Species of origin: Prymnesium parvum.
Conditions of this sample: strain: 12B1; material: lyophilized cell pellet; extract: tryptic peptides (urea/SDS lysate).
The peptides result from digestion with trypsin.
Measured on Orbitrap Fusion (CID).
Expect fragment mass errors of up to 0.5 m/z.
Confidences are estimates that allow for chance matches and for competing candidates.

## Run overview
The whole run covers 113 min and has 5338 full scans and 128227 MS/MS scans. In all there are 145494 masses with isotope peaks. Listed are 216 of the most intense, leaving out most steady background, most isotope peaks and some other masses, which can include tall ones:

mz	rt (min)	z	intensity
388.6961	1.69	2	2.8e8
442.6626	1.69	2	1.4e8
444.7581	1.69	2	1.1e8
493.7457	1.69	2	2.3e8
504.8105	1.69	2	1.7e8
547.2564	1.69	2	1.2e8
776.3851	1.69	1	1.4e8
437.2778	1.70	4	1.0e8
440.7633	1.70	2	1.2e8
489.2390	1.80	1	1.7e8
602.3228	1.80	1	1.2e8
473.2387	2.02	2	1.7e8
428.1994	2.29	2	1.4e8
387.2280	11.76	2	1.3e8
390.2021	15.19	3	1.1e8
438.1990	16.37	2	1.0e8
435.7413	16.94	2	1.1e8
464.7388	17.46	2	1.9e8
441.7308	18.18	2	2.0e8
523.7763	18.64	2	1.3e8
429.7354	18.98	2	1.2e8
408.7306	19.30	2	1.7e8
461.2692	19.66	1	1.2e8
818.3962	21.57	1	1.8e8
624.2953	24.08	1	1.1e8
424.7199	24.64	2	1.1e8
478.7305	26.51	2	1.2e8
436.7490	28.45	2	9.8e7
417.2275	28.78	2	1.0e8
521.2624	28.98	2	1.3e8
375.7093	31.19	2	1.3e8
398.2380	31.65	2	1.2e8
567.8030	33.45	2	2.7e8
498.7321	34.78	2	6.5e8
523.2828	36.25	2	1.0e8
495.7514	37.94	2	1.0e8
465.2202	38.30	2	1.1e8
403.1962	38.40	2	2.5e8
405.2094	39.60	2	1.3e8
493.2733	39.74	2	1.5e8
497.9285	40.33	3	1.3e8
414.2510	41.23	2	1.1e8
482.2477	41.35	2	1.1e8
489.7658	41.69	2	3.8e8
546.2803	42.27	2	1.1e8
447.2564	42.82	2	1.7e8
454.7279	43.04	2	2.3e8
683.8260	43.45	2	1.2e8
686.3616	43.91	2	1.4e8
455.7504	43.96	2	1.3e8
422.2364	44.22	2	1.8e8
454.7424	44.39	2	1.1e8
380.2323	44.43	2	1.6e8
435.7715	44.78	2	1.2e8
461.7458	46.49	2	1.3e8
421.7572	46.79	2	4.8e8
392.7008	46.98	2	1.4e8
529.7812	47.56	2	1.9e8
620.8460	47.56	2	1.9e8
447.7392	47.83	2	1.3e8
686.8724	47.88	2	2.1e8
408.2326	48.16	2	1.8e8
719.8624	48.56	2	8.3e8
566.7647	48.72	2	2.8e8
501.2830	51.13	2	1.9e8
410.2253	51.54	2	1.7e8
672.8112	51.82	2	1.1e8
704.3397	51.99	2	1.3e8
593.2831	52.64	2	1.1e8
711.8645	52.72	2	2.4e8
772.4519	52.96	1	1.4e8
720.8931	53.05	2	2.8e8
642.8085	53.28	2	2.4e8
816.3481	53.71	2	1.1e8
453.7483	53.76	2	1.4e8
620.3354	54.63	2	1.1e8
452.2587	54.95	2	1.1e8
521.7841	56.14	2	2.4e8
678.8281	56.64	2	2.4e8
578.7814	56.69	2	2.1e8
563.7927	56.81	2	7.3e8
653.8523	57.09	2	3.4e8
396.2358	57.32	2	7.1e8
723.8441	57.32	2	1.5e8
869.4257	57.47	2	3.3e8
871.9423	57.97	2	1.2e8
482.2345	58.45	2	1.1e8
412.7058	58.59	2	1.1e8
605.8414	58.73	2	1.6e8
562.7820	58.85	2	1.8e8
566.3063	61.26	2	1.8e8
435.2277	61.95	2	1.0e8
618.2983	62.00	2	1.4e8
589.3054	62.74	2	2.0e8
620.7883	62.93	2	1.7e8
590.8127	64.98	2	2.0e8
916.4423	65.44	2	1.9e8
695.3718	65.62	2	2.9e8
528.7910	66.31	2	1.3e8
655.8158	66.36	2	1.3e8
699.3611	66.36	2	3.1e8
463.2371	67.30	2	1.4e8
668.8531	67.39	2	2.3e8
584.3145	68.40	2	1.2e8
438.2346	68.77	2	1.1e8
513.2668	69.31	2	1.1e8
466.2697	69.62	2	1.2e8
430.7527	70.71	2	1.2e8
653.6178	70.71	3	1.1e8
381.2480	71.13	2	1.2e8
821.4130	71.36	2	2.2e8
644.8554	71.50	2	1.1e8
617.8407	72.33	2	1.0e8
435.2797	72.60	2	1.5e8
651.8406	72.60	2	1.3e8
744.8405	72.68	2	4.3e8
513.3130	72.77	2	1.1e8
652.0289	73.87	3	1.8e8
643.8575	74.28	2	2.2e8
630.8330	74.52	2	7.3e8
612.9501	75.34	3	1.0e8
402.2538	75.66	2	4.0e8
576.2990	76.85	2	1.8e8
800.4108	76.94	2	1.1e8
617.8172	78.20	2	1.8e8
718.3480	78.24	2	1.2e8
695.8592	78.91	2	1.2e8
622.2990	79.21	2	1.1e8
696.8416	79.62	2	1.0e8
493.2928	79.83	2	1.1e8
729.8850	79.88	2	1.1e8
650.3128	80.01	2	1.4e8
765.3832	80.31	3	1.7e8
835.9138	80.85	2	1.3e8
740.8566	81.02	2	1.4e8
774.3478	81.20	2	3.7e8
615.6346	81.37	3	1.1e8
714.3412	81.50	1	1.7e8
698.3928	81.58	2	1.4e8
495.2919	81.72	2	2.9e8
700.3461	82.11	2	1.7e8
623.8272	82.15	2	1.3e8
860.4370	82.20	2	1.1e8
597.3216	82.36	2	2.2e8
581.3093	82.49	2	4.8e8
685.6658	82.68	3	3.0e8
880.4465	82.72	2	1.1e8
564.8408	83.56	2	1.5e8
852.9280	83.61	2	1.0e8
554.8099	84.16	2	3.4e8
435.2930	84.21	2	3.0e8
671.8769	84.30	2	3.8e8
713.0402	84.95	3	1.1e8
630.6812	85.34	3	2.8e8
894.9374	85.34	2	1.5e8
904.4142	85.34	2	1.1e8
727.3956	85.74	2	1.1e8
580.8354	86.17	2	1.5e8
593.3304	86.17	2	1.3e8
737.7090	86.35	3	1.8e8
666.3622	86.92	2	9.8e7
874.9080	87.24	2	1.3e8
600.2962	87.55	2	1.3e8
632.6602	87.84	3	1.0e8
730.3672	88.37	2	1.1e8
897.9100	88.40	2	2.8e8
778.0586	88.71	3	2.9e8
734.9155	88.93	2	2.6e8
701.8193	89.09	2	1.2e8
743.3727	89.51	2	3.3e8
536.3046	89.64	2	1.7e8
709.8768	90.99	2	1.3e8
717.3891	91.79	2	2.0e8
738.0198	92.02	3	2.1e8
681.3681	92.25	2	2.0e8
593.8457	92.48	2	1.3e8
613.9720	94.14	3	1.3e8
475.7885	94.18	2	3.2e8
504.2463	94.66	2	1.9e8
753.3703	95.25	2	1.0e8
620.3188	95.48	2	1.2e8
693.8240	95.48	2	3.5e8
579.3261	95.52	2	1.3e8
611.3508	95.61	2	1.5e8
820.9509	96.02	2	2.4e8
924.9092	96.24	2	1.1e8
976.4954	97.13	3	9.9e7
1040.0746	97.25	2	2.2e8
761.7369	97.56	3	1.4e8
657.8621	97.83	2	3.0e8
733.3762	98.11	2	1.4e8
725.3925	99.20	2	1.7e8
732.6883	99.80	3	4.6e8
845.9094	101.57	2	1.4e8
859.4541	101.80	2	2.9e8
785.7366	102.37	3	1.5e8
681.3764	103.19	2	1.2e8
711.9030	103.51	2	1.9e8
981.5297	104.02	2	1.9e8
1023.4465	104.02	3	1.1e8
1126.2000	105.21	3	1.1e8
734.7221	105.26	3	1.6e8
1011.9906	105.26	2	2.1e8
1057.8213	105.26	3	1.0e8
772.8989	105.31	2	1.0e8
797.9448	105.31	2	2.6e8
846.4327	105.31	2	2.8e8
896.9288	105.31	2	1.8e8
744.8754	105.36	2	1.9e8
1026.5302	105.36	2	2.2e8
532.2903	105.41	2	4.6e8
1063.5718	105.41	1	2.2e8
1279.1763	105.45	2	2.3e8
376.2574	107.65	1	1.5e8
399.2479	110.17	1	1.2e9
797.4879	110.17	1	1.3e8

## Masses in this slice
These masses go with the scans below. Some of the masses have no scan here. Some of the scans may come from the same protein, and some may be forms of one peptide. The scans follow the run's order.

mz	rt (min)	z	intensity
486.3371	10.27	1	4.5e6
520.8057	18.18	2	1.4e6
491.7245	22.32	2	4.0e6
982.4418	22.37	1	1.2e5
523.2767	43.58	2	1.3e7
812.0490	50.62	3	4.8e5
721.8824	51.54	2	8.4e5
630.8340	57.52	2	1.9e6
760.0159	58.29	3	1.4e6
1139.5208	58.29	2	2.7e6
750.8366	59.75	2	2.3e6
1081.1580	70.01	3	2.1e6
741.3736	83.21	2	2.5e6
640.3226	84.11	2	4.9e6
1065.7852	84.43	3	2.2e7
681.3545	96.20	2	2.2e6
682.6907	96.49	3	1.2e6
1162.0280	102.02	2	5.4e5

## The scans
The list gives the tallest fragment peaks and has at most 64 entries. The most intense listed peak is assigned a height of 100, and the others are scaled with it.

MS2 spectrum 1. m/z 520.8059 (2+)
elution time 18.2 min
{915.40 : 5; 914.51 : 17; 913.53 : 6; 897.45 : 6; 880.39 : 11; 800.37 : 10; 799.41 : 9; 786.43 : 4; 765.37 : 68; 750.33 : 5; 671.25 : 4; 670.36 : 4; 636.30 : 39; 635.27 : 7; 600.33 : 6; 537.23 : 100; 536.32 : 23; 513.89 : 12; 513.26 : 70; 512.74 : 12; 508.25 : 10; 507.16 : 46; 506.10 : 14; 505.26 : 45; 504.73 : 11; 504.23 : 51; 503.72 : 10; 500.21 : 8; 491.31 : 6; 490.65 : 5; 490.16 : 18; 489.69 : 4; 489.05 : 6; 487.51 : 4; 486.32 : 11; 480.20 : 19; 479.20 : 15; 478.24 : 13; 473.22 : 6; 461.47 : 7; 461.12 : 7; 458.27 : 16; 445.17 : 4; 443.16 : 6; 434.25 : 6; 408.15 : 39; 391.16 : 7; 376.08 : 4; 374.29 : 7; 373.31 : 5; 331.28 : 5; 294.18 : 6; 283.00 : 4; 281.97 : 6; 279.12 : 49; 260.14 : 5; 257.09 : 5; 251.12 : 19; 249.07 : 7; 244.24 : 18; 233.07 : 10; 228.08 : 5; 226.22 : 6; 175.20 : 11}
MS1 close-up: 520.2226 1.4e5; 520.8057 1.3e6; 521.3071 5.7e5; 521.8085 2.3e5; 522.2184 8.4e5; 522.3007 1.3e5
Labelled peaks: nothing assigned
Proposed peptides: none found

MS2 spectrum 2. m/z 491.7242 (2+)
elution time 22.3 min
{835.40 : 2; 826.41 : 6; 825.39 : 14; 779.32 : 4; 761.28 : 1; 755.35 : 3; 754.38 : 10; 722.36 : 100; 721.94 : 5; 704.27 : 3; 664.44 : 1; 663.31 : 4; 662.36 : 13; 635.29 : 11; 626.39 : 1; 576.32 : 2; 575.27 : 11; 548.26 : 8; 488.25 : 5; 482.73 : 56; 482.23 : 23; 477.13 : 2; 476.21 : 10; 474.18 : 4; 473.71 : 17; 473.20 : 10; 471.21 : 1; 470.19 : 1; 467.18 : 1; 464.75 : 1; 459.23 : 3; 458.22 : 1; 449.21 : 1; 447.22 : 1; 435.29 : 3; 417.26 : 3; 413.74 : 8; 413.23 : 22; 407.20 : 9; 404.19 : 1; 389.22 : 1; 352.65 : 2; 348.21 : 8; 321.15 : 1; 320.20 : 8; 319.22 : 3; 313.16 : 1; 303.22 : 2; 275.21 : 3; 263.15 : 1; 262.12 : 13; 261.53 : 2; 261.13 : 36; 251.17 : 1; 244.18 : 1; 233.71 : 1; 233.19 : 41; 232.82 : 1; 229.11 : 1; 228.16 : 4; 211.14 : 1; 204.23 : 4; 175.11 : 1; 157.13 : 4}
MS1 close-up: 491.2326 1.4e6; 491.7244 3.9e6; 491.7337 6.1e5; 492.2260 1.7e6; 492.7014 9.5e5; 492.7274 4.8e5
Labelled peaks:
| m/z | ion |
|---|---|
| 204.23 | y2 +GK |
| 319.22 | y3 +D |
| 548.26 | y6 +GGD |
| 635.29 | y7 +S |
| 722.36 | y8 +S |
| 261.13 | b2 +FL |
| 348.21 | b3 +S |
| 435.29 | b4 +S |
| 779.32 | b8 |
| 473.20 | y5-H2O |
| 704.27 | y8-H2O |
| 233.19 | a2 |
| 320.20 | a3 |
| 407.20 | a4 |
| 482.73 | parent-H2O^2+ |
Proposed peptides: {"FLSSGGDDGK": "99%"}
From: Uncharacterized protein (AB1Y20_021338, A0AB34JKZ6)

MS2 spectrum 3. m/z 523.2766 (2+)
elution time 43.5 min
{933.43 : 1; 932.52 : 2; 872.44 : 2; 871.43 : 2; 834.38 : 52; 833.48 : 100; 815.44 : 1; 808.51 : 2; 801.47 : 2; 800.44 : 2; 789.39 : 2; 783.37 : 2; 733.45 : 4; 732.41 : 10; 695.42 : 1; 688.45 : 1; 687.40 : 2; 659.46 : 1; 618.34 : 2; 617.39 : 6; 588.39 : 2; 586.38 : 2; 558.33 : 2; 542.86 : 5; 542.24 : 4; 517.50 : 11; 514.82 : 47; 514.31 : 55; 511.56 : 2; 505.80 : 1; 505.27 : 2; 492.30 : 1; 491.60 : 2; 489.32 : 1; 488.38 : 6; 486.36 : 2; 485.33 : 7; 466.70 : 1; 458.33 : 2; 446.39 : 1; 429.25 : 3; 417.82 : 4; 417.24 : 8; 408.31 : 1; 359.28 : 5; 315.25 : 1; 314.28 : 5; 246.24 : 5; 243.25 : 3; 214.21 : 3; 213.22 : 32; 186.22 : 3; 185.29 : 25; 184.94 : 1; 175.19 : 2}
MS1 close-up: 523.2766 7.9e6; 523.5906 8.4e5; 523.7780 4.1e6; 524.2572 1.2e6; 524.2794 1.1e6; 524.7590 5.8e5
Labelled peaks:
| m/z | ion |
|---|---|
| 175.19 | y1 +R |
| 246.24 | y2 +A |
| 359.28 | y3 +I |
| 488.38 | y4 +E |
| 617.39 | y5 +E |
| 732.41 | y6 +D |
| 833.48 | y7 +T |
| 417.24 | y7^2+ |
| 932.52 | y8 +V |
| 213.22 | b2 +LV |
| 314.28 | b3 +T |
| 429.25 | b4 +D |
| 800.44 | b7 +EEI |
| 871.43 | b8 +A |
| 185.29 | a2 |
| 514.31 | parent-H2O^2+ |
| 489.32 | y4 13C |
| 618.34 | y5 13C |
| 733.45 | y6 13C |
| 834.38 | y7 13C |
| 933.43 | y8 13C |
Proposed peptides: {"LVTDEEIAR": "99%"}
From: Uncharacterized protein (AB1Y20_021338, A0AB34JKZ6)

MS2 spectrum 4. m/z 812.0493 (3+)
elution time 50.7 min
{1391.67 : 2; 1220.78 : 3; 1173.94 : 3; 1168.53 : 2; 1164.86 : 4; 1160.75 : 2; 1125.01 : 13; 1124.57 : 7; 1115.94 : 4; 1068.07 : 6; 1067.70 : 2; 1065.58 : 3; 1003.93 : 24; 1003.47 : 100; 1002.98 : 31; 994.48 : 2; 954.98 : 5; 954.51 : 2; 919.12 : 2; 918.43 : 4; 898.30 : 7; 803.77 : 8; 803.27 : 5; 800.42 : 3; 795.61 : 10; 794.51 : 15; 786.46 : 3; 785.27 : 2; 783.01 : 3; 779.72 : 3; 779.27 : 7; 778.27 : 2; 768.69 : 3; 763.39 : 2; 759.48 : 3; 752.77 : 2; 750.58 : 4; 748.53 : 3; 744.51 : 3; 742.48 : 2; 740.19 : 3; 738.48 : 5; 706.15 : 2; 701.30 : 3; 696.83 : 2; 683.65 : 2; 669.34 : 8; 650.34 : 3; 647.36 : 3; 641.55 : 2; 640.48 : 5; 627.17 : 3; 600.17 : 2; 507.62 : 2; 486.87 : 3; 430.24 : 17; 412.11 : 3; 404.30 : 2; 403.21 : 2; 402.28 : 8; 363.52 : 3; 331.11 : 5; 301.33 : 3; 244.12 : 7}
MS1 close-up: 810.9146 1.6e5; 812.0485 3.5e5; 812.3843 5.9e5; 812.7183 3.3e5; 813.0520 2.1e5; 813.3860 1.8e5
Labelled peaks:
| m/z | ion |
|---|---|
| 404.30 | y3 +TKR |
| 742.48 | y6 +QPI |
| 701.30 | y13^2+ |
| 1003.47 | y18^2+ |
| 1067.70 | y19^2+ +E |
| 1125.01 | y20^2+ +N |
| 301.33 | b3 +VSN |
| 430.24 | b4 +E |
| 640.48 | b6 +PI |
| 918.43 | b8 +YD |
| 786.46 | b7-NH3 |
| 402.28 | a4 or b7^2+ |
| 641.55 | b6 13C |
Proposed peptides: {"VSNEPIYDDSGTGQNDQPITKR": "99%"}
From: Uncharacterized protein (AB1Y20_021338, A0AB34JKZ6)

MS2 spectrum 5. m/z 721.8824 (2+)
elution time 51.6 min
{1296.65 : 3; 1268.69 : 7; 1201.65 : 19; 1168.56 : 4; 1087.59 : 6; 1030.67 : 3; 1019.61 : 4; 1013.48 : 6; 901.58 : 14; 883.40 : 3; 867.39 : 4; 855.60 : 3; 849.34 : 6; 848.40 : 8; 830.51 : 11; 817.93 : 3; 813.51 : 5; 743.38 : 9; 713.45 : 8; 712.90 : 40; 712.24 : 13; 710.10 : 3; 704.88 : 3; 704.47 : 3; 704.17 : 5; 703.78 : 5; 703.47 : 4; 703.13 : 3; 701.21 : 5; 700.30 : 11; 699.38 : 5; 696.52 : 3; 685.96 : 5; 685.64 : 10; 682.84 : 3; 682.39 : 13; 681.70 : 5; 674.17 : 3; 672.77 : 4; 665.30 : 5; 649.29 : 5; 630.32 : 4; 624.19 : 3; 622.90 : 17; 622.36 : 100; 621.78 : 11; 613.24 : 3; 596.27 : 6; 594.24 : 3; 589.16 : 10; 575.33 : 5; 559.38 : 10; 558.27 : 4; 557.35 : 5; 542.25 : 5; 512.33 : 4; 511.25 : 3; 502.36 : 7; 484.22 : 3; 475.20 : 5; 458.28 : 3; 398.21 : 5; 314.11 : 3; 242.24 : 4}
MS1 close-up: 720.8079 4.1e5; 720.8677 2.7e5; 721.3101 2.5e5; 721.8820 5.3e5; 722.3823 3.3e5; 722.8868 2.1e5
Labelled peaks:
| m/z | ion |
|---|---|
| 502.36 | y4 |
| 630.32 | y5 +Q |
| 743.38 | y6 +L |
| 830.51 | y7 +S |
| 901.58 | y8 +A |
| 1030.67 | y9 +E |
| 1087.59 | y10 +G |
| 1201.65 | y11 +N |
| 242.24 | b2 +LQ |
| 542.25 | b5 +NGE |
| 613.24 | b6 +A |
| 700.30 | b7 +S |
| 1168.56 | b11 |
| 1296.65 | b12 +Q |
| 484.22 | y4-H2O |
| 1013.48 | y9-NH3 |
| 596.27 | b6-NH3 |
| 682.39 | b7-H2O |
| 1268.69 | a12 |
| 712.90 | parent-H2O^2+ |
| 701.21 | b7 13C |
Proposed peptides: {"LQNGEASLQNLQK": "99%"}
From: Tetratricopeptide repeat protein 29 (AB1Y20_012235, A0AB34INY0)

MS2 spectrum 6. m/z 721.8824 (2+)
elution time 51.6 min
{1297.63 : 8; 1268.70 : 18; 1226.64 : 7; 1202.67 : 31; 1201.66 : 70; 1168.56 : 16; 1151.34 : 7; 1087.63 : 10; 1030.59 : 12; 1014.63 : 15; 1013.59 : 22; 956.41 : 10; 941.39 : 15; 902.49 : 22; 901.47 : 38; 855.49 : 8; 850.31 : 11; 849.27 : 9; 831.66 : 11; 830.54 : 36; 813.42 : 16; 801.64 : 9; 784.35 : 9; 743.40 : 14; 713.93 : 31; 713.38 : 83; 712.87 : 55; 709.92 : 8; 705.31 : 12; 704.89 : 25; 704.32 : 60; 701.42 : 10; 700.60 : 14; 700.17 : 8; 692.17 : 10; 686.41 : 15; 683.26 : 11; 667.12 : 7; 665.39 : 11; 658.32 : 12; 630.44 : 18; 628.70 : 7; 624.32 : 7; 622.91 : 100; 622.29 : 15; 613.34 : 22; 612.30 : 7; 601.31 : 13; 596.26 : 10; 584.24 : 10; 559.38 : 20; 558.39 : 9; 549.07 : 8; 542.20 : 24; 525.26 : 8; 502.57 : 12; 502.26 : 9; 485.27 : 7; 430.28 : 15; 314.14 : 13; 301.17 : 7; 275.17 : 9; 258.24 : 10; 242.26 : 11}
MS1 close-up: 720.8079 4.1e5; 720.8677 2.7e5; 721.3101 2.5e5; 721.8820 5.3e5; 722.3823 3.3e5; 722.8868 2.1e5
Same precursor as scan 5 and at about the same time. Recurring here: scan 5's y4, y5, y6, y7, y8, y9, y10 and y11.
Labelled peaks:
| m/z | ion |
|---|---|
| 275.17 | y2 +QK |
| 502.26 | y4 +NL |
| 630.44 | y5 +Q |
| 743.40 | y6 +L |
| 830.54 | y7 +S |
| 901.47 | y8 +A |
| 1030.59 | y9 +E |
| 1087.63 | y10 +G |
| 1201.66 | y11 +N |
| 601.31 | y11^2+ |
| 665.39 | y12^2+ +Q |
| 242.26 | b2 +LQ |
| 542.20 | b5 +NGE |
| 813.42 | b8 +ASL |
| 941.39 | b9 +Q |
| 1168.56 | b11 +NL |
| 485.27 | y4-NH3 |
| 612.30 | y5-H2O |
| 525.26 | b5-NH3 |
| 596.26 | b6-NH3 |
| 683.26 | b7-NH3 |
| 1268.70 | a12 |
| 613.34 | b6 or y5-NH3 |
| 712.87 | parent-H2O^2+ |
| 831.66 | y7 13C |
| 902.49 | y8 13C |
| 1202.67 | y11 13C |
Proposed peptides: {"LQNGEASLQNLQK": "99%"}
From: Tetratricopeptide repeat protein 29 (AB1Y20_012235, A0AB34INY0)

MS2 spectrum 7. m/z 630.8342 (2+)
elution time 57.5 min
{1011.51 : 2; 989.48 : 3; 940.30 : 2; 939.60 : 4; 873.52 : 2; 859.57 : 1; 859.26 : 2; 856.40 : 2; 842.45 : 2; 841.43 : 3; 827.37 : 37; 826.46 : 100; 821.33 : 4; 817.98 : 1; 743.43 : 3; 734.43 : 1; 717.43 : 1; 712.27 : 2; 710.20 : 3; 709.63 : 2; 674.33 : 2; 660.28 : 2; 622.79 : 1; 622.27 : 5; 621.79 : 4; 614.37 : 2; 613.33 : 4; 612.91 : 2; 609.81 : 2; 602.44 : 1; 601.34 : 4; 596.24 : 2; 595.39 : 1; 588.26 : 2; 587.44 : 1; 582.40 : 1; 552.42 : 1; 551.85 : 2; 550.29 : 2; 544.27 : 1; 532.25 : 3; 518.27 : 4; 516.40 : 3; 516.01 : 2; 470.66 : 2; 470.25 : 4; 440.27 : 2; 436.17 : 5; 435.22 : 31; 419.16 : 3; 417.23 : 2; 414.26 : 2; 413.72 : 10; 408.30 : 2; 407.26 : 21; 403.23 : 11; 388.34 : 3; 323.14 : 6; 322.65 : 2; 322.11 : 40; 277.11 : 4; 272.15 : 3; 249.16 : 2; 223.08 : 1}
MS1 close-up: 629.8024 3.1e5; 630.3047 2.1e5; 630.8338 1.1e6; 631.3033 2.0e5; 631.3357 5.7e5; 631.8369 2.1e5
Labelled peaks:
| m/z | ion |
|---|---|
| 388.34 | y4 |
| 601.34 | y7 +GGV |
| 826.46 | y9 +PQ |
| 413.72 | y9^2+ |
| 939.60 | y10 +I |
| 322.11 | b3 +TGY |
| 435.22 | b4 +I |
| 532.25 | b5 +P |
| 873.52 | b9 |
| 417.23 | b4-H2O |
| 856.40 | b9-NH3 |
| 407.26 | a4 |
| 621.79 | parent-H2O^2+ |
| 436.17 | b4 13C |
| 602.44 | y7 13C |
| 827.37 | y9 13C |
Proposed peptides: {"TGYIPQGGVGGVR": "99%"}
From: Polyglutamine tract-binding protein 1 (AB1Y20_017628, A0AB34JMC3)

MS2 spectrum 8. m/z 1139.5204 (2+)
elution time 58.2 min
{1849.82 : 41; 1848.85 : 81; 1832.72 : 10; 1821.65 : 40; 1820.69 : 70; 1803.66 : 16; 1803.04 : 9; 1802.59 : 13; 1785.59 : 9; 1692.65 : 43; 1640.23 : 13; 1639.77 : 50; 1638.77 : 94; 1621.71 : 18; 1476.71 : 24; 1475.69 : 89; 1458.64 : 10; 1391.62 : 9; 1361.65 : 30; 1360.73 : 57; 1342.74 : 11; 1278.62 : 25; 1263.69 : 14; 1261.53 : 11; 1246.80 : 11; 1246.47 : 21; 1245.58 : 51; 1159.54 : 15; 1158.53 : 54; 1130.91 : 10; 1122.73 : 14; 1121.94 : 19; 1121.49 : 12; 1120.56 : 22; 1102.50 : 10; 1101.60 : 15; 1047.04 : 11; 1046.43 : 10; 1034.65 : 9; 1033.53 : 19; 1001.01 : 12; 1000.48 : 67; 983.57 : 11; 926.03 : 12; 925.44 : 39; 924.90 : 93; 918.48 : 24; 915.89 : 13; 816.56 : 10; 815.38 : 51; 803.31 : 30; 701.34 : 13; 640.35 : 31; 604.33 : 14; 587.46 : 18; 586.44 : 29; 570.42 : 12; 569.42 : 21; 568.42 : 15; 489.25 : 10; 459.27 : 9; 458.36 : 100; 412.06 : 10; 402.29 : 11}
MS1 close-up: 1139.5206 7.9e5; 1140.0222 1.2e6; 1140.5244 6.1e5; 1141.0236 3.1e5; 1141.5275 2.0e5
Relative to scan 4, the neutral mass is about 156.10 Da lighter. The peaks in common include that scan's b6 and b8. Shifted by that mass: scan 4's y6 to 586.44 (y5 here).
Labelled peaks:
| m/z | ion |
|---|---|
| 458.36 | y4 |
| 586.44 | y5 +Q |
| 701.34 | y6 +D |
| 815.38 | y7 +N |
| 1000.48 | y9 +GQ |
| 1101.60 | y10 +T |
| 1158.53 | y11 +G |
| 1245.58 | y12 +S |
| 1360.73 | y13 +D |
| 1475.69 | y14 +D |
| 1638.77 | y15 +Y |
| 1848.85 | y17 +PI |
| 924.90 | y17^2+ |
| 1046.43 | y19^2+ +NE |
| 640.35 | b6 |
| 803.31 | b7 +Y |
| 918.48 | b8 +D |
| 1033.53 | b9 +D |
| 1120.56 | b10 +S |
| 1278.62 | b12 +GT |
| 1692.65 | b16 |
| 1820.69 | b17 +Q |
| 568.42 | y5-H2O |
| 569.42 | y5-NH3 |
| 983.57 | y9-NH3 |
| 1342.74 | y13-H2O |
| 1458.64 | y14-NH3 |
| 1621.71 | y15-NH3 |
| 412.06 | b4-H2O |
| 1261.53 | b12-NH3 |
| 1803.66 | b17-NH3 |
| 402.29 | a4 |
| 459.27 | y4 13C |
| 816.56 | y7 13C |
| 1034.65 | b9 13C |
| 1121.49 | b10 13C |
| 1246.47 | y12 13C |
| 1361.65 | y13 13C |
| 1476.71 | y14 13C |
| 1639.77 | y15 13C |
| 1821.65 | b17 13C |
| 1849.82 | y17 13C |
Proposed peptides: {"VSNEPIYDDSGTGQNDQPITK": "99%"}
From: Uncharacterized protein (AB1Y20_021338, A0AB34JKZ6)

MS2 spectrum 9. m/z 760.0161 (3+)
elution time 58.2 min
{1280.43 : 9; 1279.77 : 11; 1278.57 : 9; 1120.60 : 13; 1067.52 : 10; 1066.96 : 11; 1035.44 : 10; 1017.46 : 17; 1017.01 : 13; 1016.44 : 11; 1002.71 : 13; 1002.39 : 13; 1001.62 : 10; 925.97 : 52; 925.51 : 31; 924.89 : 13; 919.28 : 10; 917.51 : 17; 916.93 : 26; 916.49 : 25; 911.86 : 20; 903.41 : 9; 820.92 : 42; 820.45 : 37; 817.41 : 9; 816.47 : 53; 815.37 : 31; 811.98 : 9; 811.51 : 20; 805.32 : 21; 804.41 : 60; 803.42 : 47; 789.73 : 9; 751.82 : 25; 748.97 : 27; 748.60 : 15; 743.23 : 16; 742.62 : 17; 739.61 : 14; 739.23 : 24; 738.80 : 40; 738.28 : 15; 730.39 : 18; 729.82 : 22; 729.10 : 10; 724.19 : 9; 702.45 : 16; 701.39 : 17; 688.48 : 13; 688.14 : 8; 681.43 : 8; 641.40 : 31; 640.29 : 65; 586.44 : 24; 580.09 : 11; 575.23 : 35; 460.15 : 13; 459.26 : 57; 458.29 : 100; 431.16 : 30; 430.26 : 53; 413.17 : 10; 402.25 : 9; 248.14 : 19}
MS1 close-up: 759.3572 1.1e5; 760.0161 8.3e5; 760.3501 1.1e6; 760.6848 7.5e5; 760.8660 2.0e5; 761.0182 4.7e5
The same neutral mass as scan 8, at another charge and at about the same time. Recurring here: scan 8's b7, b10, b12, y4, y5, y6, y7 and y17^2+.
Labelled peaks:
| m/z | ion |
|---|---|
| 248.14 | y2 +TK |
| 458.29 | y4 +PI |
| 586.44 | y5 +Q |
| 701.39 | y6 +D |
| 815.37 | y7 +N |
| 580.09 | y11^2+ |
| 738.80 | y14^2+ +DDS |
| 924.89 | y17^2+ +PIY |
| 430.26 | b4 |
| 640.29 | b6 +PI |
| 803.42 | b7 +Y |
| 1120.60 | b10 +DDS |
| 1278.57 | b12 +GT |
| 789.73 | b15^2+ +GQN |
| 1066.96 | b20^2+ |
| 413.17 | b4-NH3 |
| 402.25 | a4 or b7^2+ |
| 1016.44 | b9-NH3 or b19^2+ |
| 641.40 | b6 13C |
Proposed peptides: {"VSNEPIYDDSGTGQNDQPITK": "99%"}
From: Uncharacterized protein (AB1Y20_021338, A0AB34JKZ6)

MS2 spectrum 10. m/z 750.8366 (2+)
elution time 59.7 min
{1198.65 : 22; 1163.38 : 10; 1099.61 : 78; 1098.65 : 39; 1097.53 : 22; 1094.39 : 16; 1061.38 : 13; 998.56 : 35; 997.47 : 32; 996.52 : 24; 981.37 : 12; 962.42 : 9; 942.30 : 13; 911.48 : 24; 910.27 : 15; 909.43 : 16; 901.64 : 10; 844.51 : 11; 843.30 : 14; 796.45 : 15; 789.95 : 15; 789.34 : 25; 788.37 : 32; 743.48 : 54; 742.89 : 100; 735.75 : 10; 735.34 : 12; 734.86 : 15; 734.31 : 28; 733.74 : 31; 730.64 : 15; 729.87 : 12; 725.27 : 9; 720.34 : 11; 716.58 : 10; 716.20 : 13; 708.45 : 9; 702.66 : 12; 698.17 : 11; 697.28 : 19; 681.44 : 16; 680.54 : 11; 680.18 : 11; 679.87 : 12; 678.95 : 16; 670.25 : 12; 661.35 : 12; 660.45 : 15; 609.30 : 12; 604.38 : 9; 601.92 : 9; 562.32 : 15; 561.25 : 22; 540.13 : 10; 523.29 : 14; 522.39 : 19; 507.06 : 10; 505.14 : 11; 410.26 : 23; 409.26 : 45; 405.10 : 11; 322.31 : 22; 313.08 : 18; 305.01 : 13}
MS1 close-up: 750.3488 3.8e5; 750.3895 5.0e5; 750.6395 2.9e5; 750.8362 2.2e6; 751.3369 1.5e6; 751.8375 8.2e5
Labelled peaks:
| m/z | ion |
|---|---|
| 322.31 | y2 +FR |
| 409.26 | y3 +S |
| 522.39 | y4 +L |
| 680.54 | y6 +GT |
| 909.43 | y8 +ND |
| 996.52 | y9 +S |
| 1097.53 | y10 +T |
| 678.95 | y12^2+ +C[Carbamidomethyl]V |
| 305.01 | b3 +SGC[Carbamidomethyl] |
| 505.14 | b5 +VT |
| 962.42 | b10-NH3 |
Proposed peptides: {"SGC[Carbamidomethyl]VTSNDGTLSFR": "90%"}
From: Uncharacterized protein (AB1Y20_008262, A0AB34K050)

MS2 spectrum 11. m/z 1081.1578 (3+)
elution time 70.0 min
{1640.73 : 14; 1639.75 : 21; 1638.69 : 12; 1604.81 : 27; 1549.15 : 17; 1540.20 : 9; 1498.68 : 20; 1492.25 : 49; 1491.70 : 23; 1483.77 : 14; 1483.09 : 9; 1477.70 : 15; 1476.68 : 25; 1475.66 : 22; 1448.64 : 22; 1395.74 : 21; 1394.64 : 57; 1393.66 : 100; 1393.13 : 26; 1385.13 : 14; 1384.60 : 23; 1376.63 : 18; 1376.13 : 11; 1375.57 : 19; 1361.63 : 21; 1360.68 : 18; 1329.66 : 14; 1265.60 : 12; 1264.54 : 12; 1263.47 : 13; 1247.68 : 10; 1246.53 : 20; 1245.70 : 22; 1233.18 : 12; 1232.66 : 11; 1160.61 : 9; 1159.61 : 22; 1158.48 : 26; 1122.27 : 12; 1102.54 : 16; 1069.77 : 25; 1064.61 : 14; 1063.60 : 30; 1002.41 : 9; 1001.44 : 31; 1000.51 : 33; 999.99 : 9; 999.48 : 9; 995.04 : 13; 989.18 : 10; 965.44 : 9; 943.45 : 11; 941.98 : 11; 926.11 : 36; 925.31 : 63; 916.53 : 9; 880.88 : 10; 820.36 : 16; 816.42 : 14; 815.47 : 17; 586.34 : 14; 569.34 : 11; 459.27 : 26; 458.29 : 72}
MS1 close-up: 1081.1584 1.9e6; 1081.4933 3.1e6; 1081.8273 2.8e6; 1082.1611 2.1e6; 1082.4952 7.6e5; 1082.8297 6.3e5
Compared with scan 9, the neutral mass is about 963.43 Da heavier. The peaks in common include that scan's y4, y5, y7 and y17^2+. Moved by the same mass: scan 9's b4 to 1393.66 (b14 here).
Labelled peaks:
| m/z | ion |
|---|---|
| 458.29 | y4 |
| 586.34 | y5 +Q |
| 815.47 | y7 +ND |
| 943.45 | y8 +Q |
| 1000.51 | y9 +G |
| 1158.48 | y11 +GT |
| 1245.70 | y12 +S |
| 1360.68 | y13 +D |
| 1475.66 | y14 +D |
| 1638.69 | y15 +Y |
| 820.36 | y15^2+ |
| 925.31 | y17^2+ +PI |
| 1063.60 | b11 |
| 1393.66 | b14 +SNE |
| 569.34 | y5-NH3 |
| 1375.57 | b14-H2O or y26^2+ |
| 459.27 | y4 13C |
| 1064.61 | b11 13C |
| 1159.61 | y11 13C |
| 1394.64 | b14 13C |
| 1476.68 | y14 13C |
Proposed peptides: {"FLSSGGDDGKVSNEPIYDDSGTGQNDQPITK": "90%"}
From: Uncharacterized protein (AB1Y20_021338, A0AB34JKZ6)

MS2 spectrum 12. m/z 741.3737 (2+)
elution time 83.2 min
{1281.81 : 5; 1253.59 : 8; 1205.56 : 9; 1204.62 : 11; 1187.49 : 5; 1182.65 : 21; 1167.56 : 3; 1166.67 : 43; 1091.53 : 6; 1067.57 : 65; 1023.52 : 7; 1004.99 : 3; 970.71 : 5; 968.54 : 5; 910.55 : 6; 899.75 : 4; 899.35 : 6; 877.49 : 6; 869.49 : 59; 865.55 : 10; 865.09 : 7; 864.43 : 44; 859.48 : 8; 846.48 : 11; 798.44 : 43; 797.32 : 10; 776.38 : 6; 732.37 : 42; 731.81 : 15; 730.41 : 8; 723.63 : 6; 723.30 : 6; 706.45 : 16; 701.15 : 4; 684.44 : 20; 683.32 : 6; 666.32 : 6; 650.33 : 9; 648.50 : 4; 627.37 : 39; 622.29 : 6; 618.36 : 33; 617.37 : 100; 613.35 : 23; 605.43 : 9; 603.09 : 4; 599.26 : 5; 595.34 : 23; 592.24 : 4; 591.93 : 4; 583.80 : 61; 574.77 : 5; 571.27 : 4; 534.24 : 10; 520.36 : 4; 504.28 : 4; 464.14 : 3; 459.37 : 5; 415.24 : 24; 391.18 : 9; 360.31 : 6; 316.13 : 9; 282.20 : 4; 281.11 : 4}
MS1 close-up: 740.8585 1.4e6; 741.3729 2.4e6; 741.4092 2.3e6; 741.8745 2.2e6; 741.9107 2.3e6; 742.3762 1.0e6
Labelled peaks:
| m/z | ion |
|---|---|
| 391.18 | y3 +TDR |
| 504.28 | y4 +I |
| 605.43 | y5 +T |
| 706.45 | y6 +T |
| 869.49 | y7 +Y |
| 968.54 | y8 +V |
| 1166.67 | y10 +PT |
| 583.80 | y10^2+ |
| 1253.59 | y11 +S |
| 627.37 | y11^2+ |
| 316.13 | b3 +DLS |
| 613.35 | b6 +PTV |
| 776.38 | b7 +Y |
| 877.49 | b8 +T |
| 1091.53 | b10 +TI |
| 595.34 | b6-H2O |
| 859.48 | b8-H2O |
| 732.37 | parent-H2O^2+ |
| 1167.56 | y10 13C |
Proposed peptides: {"DLSPTVYTTITDR": "99%"}
From: Peptidase M20 dimerisation domain-containing protein (AB1Y20_011787, A0AB34IKZ5)

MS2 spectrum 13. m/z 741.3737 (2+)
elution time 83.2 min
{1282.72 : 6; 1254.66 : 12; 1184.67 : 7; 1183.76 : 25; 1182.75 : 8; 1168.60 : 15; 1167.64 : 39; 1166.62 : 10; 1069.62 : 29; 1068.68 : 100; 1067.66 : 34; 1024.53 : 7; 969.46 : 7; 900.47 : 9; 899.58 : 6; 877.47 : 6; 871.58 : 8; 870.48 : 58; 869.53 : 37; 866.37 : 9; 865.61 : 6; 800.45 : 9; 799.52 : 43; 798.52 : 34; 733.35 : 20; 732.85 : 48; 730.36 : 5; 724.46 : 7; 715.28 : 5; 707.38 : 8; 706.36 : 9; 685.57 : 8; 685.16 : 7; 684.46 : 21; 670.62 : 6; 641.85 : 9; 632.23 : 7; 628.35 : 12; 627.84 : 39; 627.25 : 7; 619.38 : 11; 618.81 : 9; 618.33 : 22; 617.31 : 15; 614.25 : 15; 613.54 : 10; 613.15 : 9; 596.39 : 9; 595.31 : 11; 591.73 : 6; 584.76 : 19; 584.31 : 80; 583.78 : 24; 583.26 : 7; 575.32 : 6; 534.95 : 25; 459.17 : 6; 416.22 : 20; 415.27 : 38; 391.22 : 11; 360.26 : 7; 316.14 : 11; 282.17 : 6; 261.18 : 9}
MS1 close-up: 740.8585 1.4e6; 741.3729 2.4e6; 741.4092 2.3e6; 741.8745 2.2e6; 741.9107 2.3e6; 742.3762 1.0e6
The same precursor as scan 12 and at about the same time. Shared peaks include scan 12's b6, b8, y3, y6, y7, y10, y10^2+ and y11^2+.
Labelled peaks:
| m/z | ion |
|---|---|
| 391.22 | y3 +TDR |
| 706.36 | y6 +TTI |
| 869.53 | y7 +Y |
| 1166.62 | y10 +PTV |
| 583.78 | y10^2+ |
| 627.25 | y11^2+ +S |
| 316.14 | b3 +DLS |
| 613.54 | b6 +PTV |
| 877.47 | b8 +YT |
| 595.31 | b6-H2O |
| 732.85 | parent-H2O^2+ |
Proposed peptides: {"DLSPTVYTTITDR": "99%"}
From: Peptidase M20 dimerisation domain-containing protein (AB1Y20_011787, A0AB34IKZ5)

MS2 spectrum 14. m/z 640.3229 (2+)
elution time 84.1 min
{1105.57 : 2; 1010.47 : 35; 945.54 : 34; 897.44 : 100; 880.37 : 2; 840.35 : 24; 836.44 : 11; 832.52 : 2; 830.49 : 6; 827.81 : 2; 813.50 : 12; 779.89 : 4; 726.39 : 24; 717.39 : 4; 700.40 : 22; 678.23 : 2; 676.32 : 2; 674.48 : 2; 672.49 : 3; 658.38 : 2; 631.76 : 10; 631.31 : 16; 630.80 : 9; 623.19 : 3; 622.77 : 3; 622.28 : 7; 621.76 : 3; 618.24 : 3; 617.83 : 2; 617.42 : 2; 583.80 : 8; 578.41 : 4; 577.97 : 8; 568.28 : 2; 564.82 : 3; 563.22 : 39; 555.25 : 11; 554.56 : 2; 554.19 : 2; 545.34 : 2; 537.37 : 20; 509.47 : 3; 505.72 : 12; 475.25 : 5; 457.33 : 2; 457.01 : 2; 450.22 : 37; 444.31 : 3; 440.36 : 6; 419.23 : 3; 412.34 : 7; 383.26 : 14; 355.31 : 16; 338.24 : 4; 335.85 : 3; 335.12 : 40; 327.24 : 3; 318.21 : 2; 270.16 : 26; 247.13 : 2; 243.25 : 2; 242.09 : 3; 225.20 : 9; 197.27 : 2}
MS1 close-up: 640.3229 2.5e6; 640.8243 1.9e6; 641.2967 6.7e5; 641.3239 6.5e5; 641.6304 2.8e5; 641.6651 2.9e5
Labelled peaks:
| m/z | ion |
|---|---|
| 335.12 | y2 +C[Carbamidomethyl]R |
| 450.22 | y3 +D |
| 563.22 | y4 +I |
| 726.39 | y5 +Y |
| 840.35 | y6 +N |
| 897.44 | y7 +G |
| 1010.47 | y8 +L |
| 505.72 | y8^2+ |
| 555.25 | y9^2+ +V |
| 583.80 | y10^2+ +G |
| 270.16 | b3 +LGV |
| 383.26 | b4 +L |
| 440.36 | b5 +G |
| 554.19 | b6 +N |
| 717.39 | b7 +Y |
| 830.49 | b8 +I |
| 945.54 | b9 +D |
| 1105.57 | b10 +C[Carbamidomethyl] |
| 318.21 | y2-NH3 |
| 545.34 | y4-H2O |
| 880.37 | y7-NH3 |
| 537.37 | b6-NH3 |
| 700.40 | b7-NH3 |
| 813.50 | b8-NH3 |
| 242.09 | a3 |
| 355.31 | a4 |
| 631.31 | parent-H2O^2+ |
Proposed peptides: {"LGVLGNYIDC[Carbamidomethyl]R": "99%"}
From: Uncharacterized protein (AB1Y20_008262, A0AB34K050)

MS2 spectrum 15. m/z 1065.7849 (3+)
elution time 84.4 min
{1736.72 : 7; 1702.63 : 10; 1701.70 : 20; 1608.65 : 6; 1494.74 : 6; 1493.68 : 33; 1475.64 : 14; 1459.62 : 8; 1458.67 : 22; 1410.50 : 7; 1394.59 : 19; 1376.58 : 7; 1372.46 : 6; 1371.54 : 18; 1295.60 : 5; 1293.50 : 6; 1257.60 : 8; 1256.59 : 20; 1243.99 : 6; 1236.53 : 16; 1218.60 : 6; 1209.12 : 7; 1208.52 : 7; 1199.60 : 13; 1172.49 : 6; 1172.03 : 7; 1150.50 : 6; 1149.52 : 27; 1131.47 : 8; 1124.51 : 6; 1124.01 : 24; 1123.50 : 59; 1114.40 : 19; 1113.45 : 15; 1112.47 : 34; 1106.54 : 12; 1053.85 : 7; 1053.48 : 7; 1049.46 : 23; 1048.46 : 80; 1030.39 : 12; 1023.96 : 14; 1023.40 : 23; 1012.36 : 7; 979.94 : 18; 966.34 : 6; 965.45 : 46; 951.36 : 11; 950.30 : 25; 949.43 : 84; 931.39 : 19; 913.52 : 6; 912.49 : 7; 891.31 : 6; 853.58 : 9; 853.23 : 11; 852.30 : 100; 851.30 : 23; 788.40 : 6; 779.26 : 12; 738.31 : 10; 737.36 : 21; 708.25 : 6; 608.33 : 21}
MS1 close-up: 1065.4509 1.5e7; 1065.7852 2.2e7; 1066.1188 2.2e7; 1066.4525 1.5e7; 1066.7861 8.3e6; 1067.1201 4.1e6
Labelled peaks:
| m/z | ion |
|---|---|
| 608.33 | y5 |
| 737.36 | y6 +E |
| 852.30 | y7 +D |
| 965.45 | y8 +L |
| 1112.47 | y9 +F |
| 1199.60 | y10 +S |
| 1256.59 | y11 +G |
| 1371.54 | y12 +D |
| 1458.67 | y13 +S |
| 1701.70 | y15 +DQ |
| 851.30 | y15^2+ |
| 979.94 | y18^2+ +GTV |
| 1023.40 | y19^2+ +S |
| 1123.50 | y21^2+ +VT |
| 1243.99 | y24^2+ +AGI |
| 708.25 | b7 |
| 779.26 | b8 +A |
| 949.43 | b10 +GI |
| 1048.46 | b11 +V |
| 1149.52 | b12 +T |
| 1236.53 | b13 +S |
| 1293.50 | b14 +G |
| 1394.59 | b15 +T |
| 1493.68 | b16 +V |
| 1608.65 | b17 +D |
| 1736.72 | b18 +Q |
| 912.49 | b19^2+ +S |
| 1172.03 | b24^2+ |
| 931.39 | b10-H2O |
| 1030.39 | b11-H2O |
| 1131.47 | b12-H2O |
| 1218.60 | b13-H2O |
| 1376.58 | b15-H2O |
| 1475.64 | b16-H2O |
| 1106.54 | b23-H2O^2+ |
| 738.31 | y6 13C |
| 853.23 | y7 13C |
| 950.30 | b10 13C |
| 966.34 | y8 13C |
| 1049.46 | b11 13C |
| 1113.45 | y9 13C |
| 1150.50 | b12 13C |
| 1257.60 | y11 13C |
| 1372.46 | y12 13C |
| 1459.62 | y13 13C |
| 1494.74 | b16 13C |
| 1702.63 | y15 13C |
Proposed peptides: {"AGAC[Carbamidomethyl]STC[Carbamidomethyl]AGIVTSGTVDQSDGSFLDEDQM[Oxidation]AK picked at isotope +1": "90%"}
From: Ferredoxin (AB1Y20_021597, A0AB34JKM0)

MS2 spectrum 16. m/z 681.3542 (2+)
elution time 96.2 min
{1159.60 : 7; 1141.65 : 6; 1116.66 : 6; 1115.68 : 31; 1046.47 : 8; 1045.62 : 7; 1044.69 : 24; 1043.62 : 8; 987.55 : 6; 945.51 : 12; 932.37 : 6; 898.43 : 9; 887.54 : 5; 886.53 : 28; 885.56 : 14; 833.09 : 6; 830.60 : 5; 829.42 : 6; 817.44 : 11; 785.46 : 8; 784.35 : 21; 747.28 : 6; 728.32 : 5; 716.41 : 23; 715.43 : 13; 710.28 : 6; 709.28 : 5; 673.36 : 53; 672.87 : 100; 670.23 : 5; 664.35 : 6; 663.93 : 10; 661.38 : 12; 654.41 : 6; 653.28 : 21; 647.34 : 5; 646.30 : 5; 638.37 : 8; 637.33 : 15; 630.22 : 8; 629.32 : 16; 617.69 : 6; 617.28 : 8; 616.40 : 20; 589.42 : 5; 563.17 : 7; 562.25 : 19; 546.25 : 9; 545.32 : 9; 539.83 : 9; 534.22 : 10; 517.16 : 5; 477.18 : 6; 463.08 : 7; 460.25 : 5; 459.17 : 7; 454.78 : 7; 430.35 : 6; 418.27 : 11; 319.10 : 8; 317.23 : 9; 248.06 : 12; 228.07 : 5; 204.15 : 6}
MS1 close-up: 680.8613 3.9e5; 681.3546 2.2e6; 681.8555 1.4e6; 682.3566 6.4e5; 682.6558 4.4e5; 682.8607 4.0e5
Labelled peaks:
| m/z | ion |
|---|---|
| 204.15 | y2 +GK |
| 317.23 | y3 +L |
| 430.35 | y4 +I |
| 545.32 | y5 +D |
| 616.40 | y6 +A |
| 715.43 | y7 +V |
| 885.56 | y9 +GL |
| 1043.62 | y11 +GT |
| 248.06 | b2 +SC[Carbamidomethyl] |
| 319.10 | b3 +A |
| 477.18 | b5 +GT |
| 534.22 | b6 +G |
| 647.34 | b7 +L |
| 817.44 | b9 +VA |
| 932.37 | b10 +D |
| 459.17 | b5-H2O |
| 517.16 | b6-NH3 |
| 629.32 | b7-H2O |
| 728.32 | b8-H2O |
| 617.28 | y6 13C |
| 630.22 | b7-H2O 13C |
Proposed peptides: {"SC[Carbamidomethyl]AGTGLVADILGK": "99%"}
From: Peptidase M20 dimerisation domain-containing protein (AB1Y20_011787, A0AB34IKZ5)

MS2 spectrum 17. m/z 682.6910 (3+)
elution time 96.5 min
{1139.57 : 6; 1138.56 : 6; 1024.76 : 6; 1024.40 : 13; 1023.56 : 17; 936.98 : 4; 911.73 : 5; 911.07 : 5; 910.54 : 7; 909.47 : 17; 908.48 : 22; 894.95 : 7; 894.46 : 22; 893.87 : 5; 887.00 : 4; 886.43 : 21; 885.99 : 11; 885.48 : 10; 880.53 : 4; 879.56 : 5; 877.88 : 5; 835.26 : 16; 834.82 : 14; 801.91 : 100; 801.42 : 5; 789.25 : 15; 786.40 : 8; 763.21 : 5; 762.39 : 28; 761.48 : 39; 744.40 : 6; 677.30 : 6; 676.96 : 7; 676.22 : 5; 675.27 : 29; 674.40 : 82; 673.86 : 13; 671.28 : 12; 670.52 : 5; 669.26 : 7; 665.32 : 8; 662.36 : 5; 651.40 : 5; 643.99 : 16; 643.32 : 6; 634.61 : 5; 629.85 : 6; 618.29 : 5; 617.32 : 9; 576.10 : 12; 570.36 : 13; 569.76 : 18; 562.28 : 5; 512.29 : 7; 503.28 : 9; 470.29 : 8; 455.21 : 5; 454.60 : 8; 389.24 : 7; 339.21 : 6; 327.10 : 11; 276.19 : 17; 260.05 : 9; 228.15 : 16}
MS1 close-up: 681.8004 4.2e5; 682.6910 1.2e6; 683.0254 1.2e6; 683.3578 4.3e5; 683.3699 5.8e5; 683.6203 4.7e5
Labelled peaks:
| m/z | ion |
|---|---|
| 276.19 | y2 +TR |
| 389.24 | y3 +L |
| 503.28 | y4 +N |
| 617.32 | y5 +N |
| 674.40 | y6 +G |
| 761.48 | y7 +S |
| 908.48 | y8 +F |
| 789.25 | y14^2+ |
| 894.46 | y16^2+ +PL |
| 260.05 | b2 +MK |
| 470.29 | b4 +PL |
| 1138.56 | b10 |
| 569.76 | b10^2+ |
| 643.32 | b11^2+ +F |
| 886.43 | b16^2+ |
| 744.40 | y7-NH3 |
| 339.21 | b3-H2O |
| 662.36 | b6-H2O |
| 1023.56 | b9 or y9 |
| 618.29 | y5 13C |
| 675.27 | y6 13C |
Proposed peptides: {"MKPLPLTELDFSGNNLTR": "99%"}
From: Uncharacterized protein (AB1Y20_018161, A0AB34JRH9)

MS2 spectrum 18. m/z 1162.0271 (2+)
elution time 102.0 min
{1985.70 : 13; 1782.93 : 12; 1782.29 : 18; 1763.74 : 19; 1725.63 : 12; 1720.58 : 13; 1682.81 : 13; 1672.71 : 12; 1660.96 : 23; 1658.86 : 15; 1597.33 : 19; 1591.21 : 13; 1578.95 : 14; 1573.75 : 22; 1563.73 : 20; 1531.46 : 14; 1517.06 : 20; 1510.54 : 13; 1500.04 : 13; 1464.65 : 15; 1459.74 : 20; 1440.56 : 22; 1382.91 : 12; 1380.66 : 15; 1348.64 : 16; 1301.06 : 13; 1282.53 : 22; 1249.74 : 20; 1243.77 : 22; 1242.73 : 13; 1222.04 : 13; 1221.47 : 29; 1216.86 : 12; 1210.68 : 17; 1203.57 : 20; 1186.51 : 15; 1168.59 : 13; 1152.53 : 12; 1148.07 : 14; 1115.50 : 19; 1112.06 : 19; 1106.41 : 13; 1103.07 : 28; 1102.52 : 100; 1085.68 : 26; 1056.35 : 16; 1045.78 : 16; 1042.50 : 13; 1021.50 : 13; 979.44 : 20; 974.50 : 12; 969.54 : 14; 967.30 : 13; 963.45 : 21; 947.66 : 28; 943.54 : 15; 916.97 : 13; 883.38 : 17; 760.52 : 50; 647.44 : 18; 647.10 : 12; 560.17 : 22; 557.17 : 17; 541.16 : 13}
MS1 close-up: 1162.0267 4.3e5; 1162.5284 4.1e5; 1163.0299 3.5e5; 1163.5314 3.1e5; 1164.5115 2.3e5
Labelled peaks: nothing assigned
Proposed peptides: not identified

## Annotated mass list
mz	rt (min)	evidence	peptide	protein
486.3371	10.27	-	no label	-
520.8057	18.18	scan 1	no label	-
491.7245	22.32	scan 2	FLSSGGDDGK	Uncharacterized protein (A0AB34JKZ6)
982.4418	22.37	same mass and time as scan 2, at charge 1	FLSSGGDDGK	Uncharacterized protein (A0AB34JKZ6)
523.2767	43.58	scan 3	LVTDEEIAR	Uncharacterized protein (A0AB34JKZ6)
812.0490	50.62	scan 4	VSNEPIYDDSGTGQNDQPITKR	Uncharacterized protein (A0AB34JKZ6)
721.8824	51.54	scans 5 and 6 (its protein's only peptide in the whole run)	LQNGEASLQNLQK	Tetratricopeptide repeat protein 29 (A0AB34INY0) (rests on one peptide)
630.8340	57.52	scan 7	TGYIPQGGVGGVR	Polyglutamine tract-binding protein 1 (A0AB34JMC3)
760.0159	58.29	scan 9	VSNEPIYDDSGTGQNDQPITK	Uncharacterized protein (A0AB34JKZ6)
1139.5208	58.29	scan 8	VSNEPIYDDSGTGQNDQPITK	Uncharacterized protein (A0AB34JKZ6)
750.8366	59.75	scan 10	SGC[Carbamidomethyl]VTSNDGTLSFR	Uncharacterized protein (A0AB34K050)
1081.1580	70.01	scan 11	FLSSGGDDGKVSNEPIYDDSGTGQNDQPITK	Uncharacterized protein (A0AB34JKZ6)
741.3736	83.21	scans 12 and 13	DLSPTVYTTITDR	Peptidase M20 dimerisation domain-containing protein (A0AB34IKZ5)
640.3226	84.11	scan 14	LGVLGNYIDC[Carbamidomethyl]R	Uncharacterized protein (A0AB34K050)
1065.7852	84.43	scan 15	AGAC[Carbamidomethyl]STC[Carbamidomethyl]AGIVTSGTVDQSDGSFLDEDQM[Oxidation]AK picked at isotope +1	Ferredoxin (A0AB34JKM0)
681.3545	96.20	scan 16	SC[Carbamidomethyl]AGTGLVADILGK	Peptidase M20 dimerisation domain-containing protein (A0AB34IKZ5)
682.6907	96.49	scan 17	MKPLPLTELDFSGNNLTR	Uncharacterized protein (A0AB34JRH9)
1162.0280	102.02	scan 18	no label	-

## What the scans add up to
- Scans 2, 3, 4, 8, 9 and 11: 5 peptides of Uncharacterized protein (AB1Y20_021338, A0AB34JKZ6). These scans cover residues 99-130 and 135-143 of its 171 residues.
- Scans 10 and 14: 2 peptides of Uncharacterized protein (AB1Y20_008262, A0AB34K050). These scans cover residues 209-219 and 551-564 of its 1174 residues.
- Scans 12, 13 and 16: 2 peptides of Peptidase M20 dimerisation domain-containing protein (AB1Y20_011787, A0AB34IKZ5). These scans cover residues 116-129 and 331-343 of its 526 residues.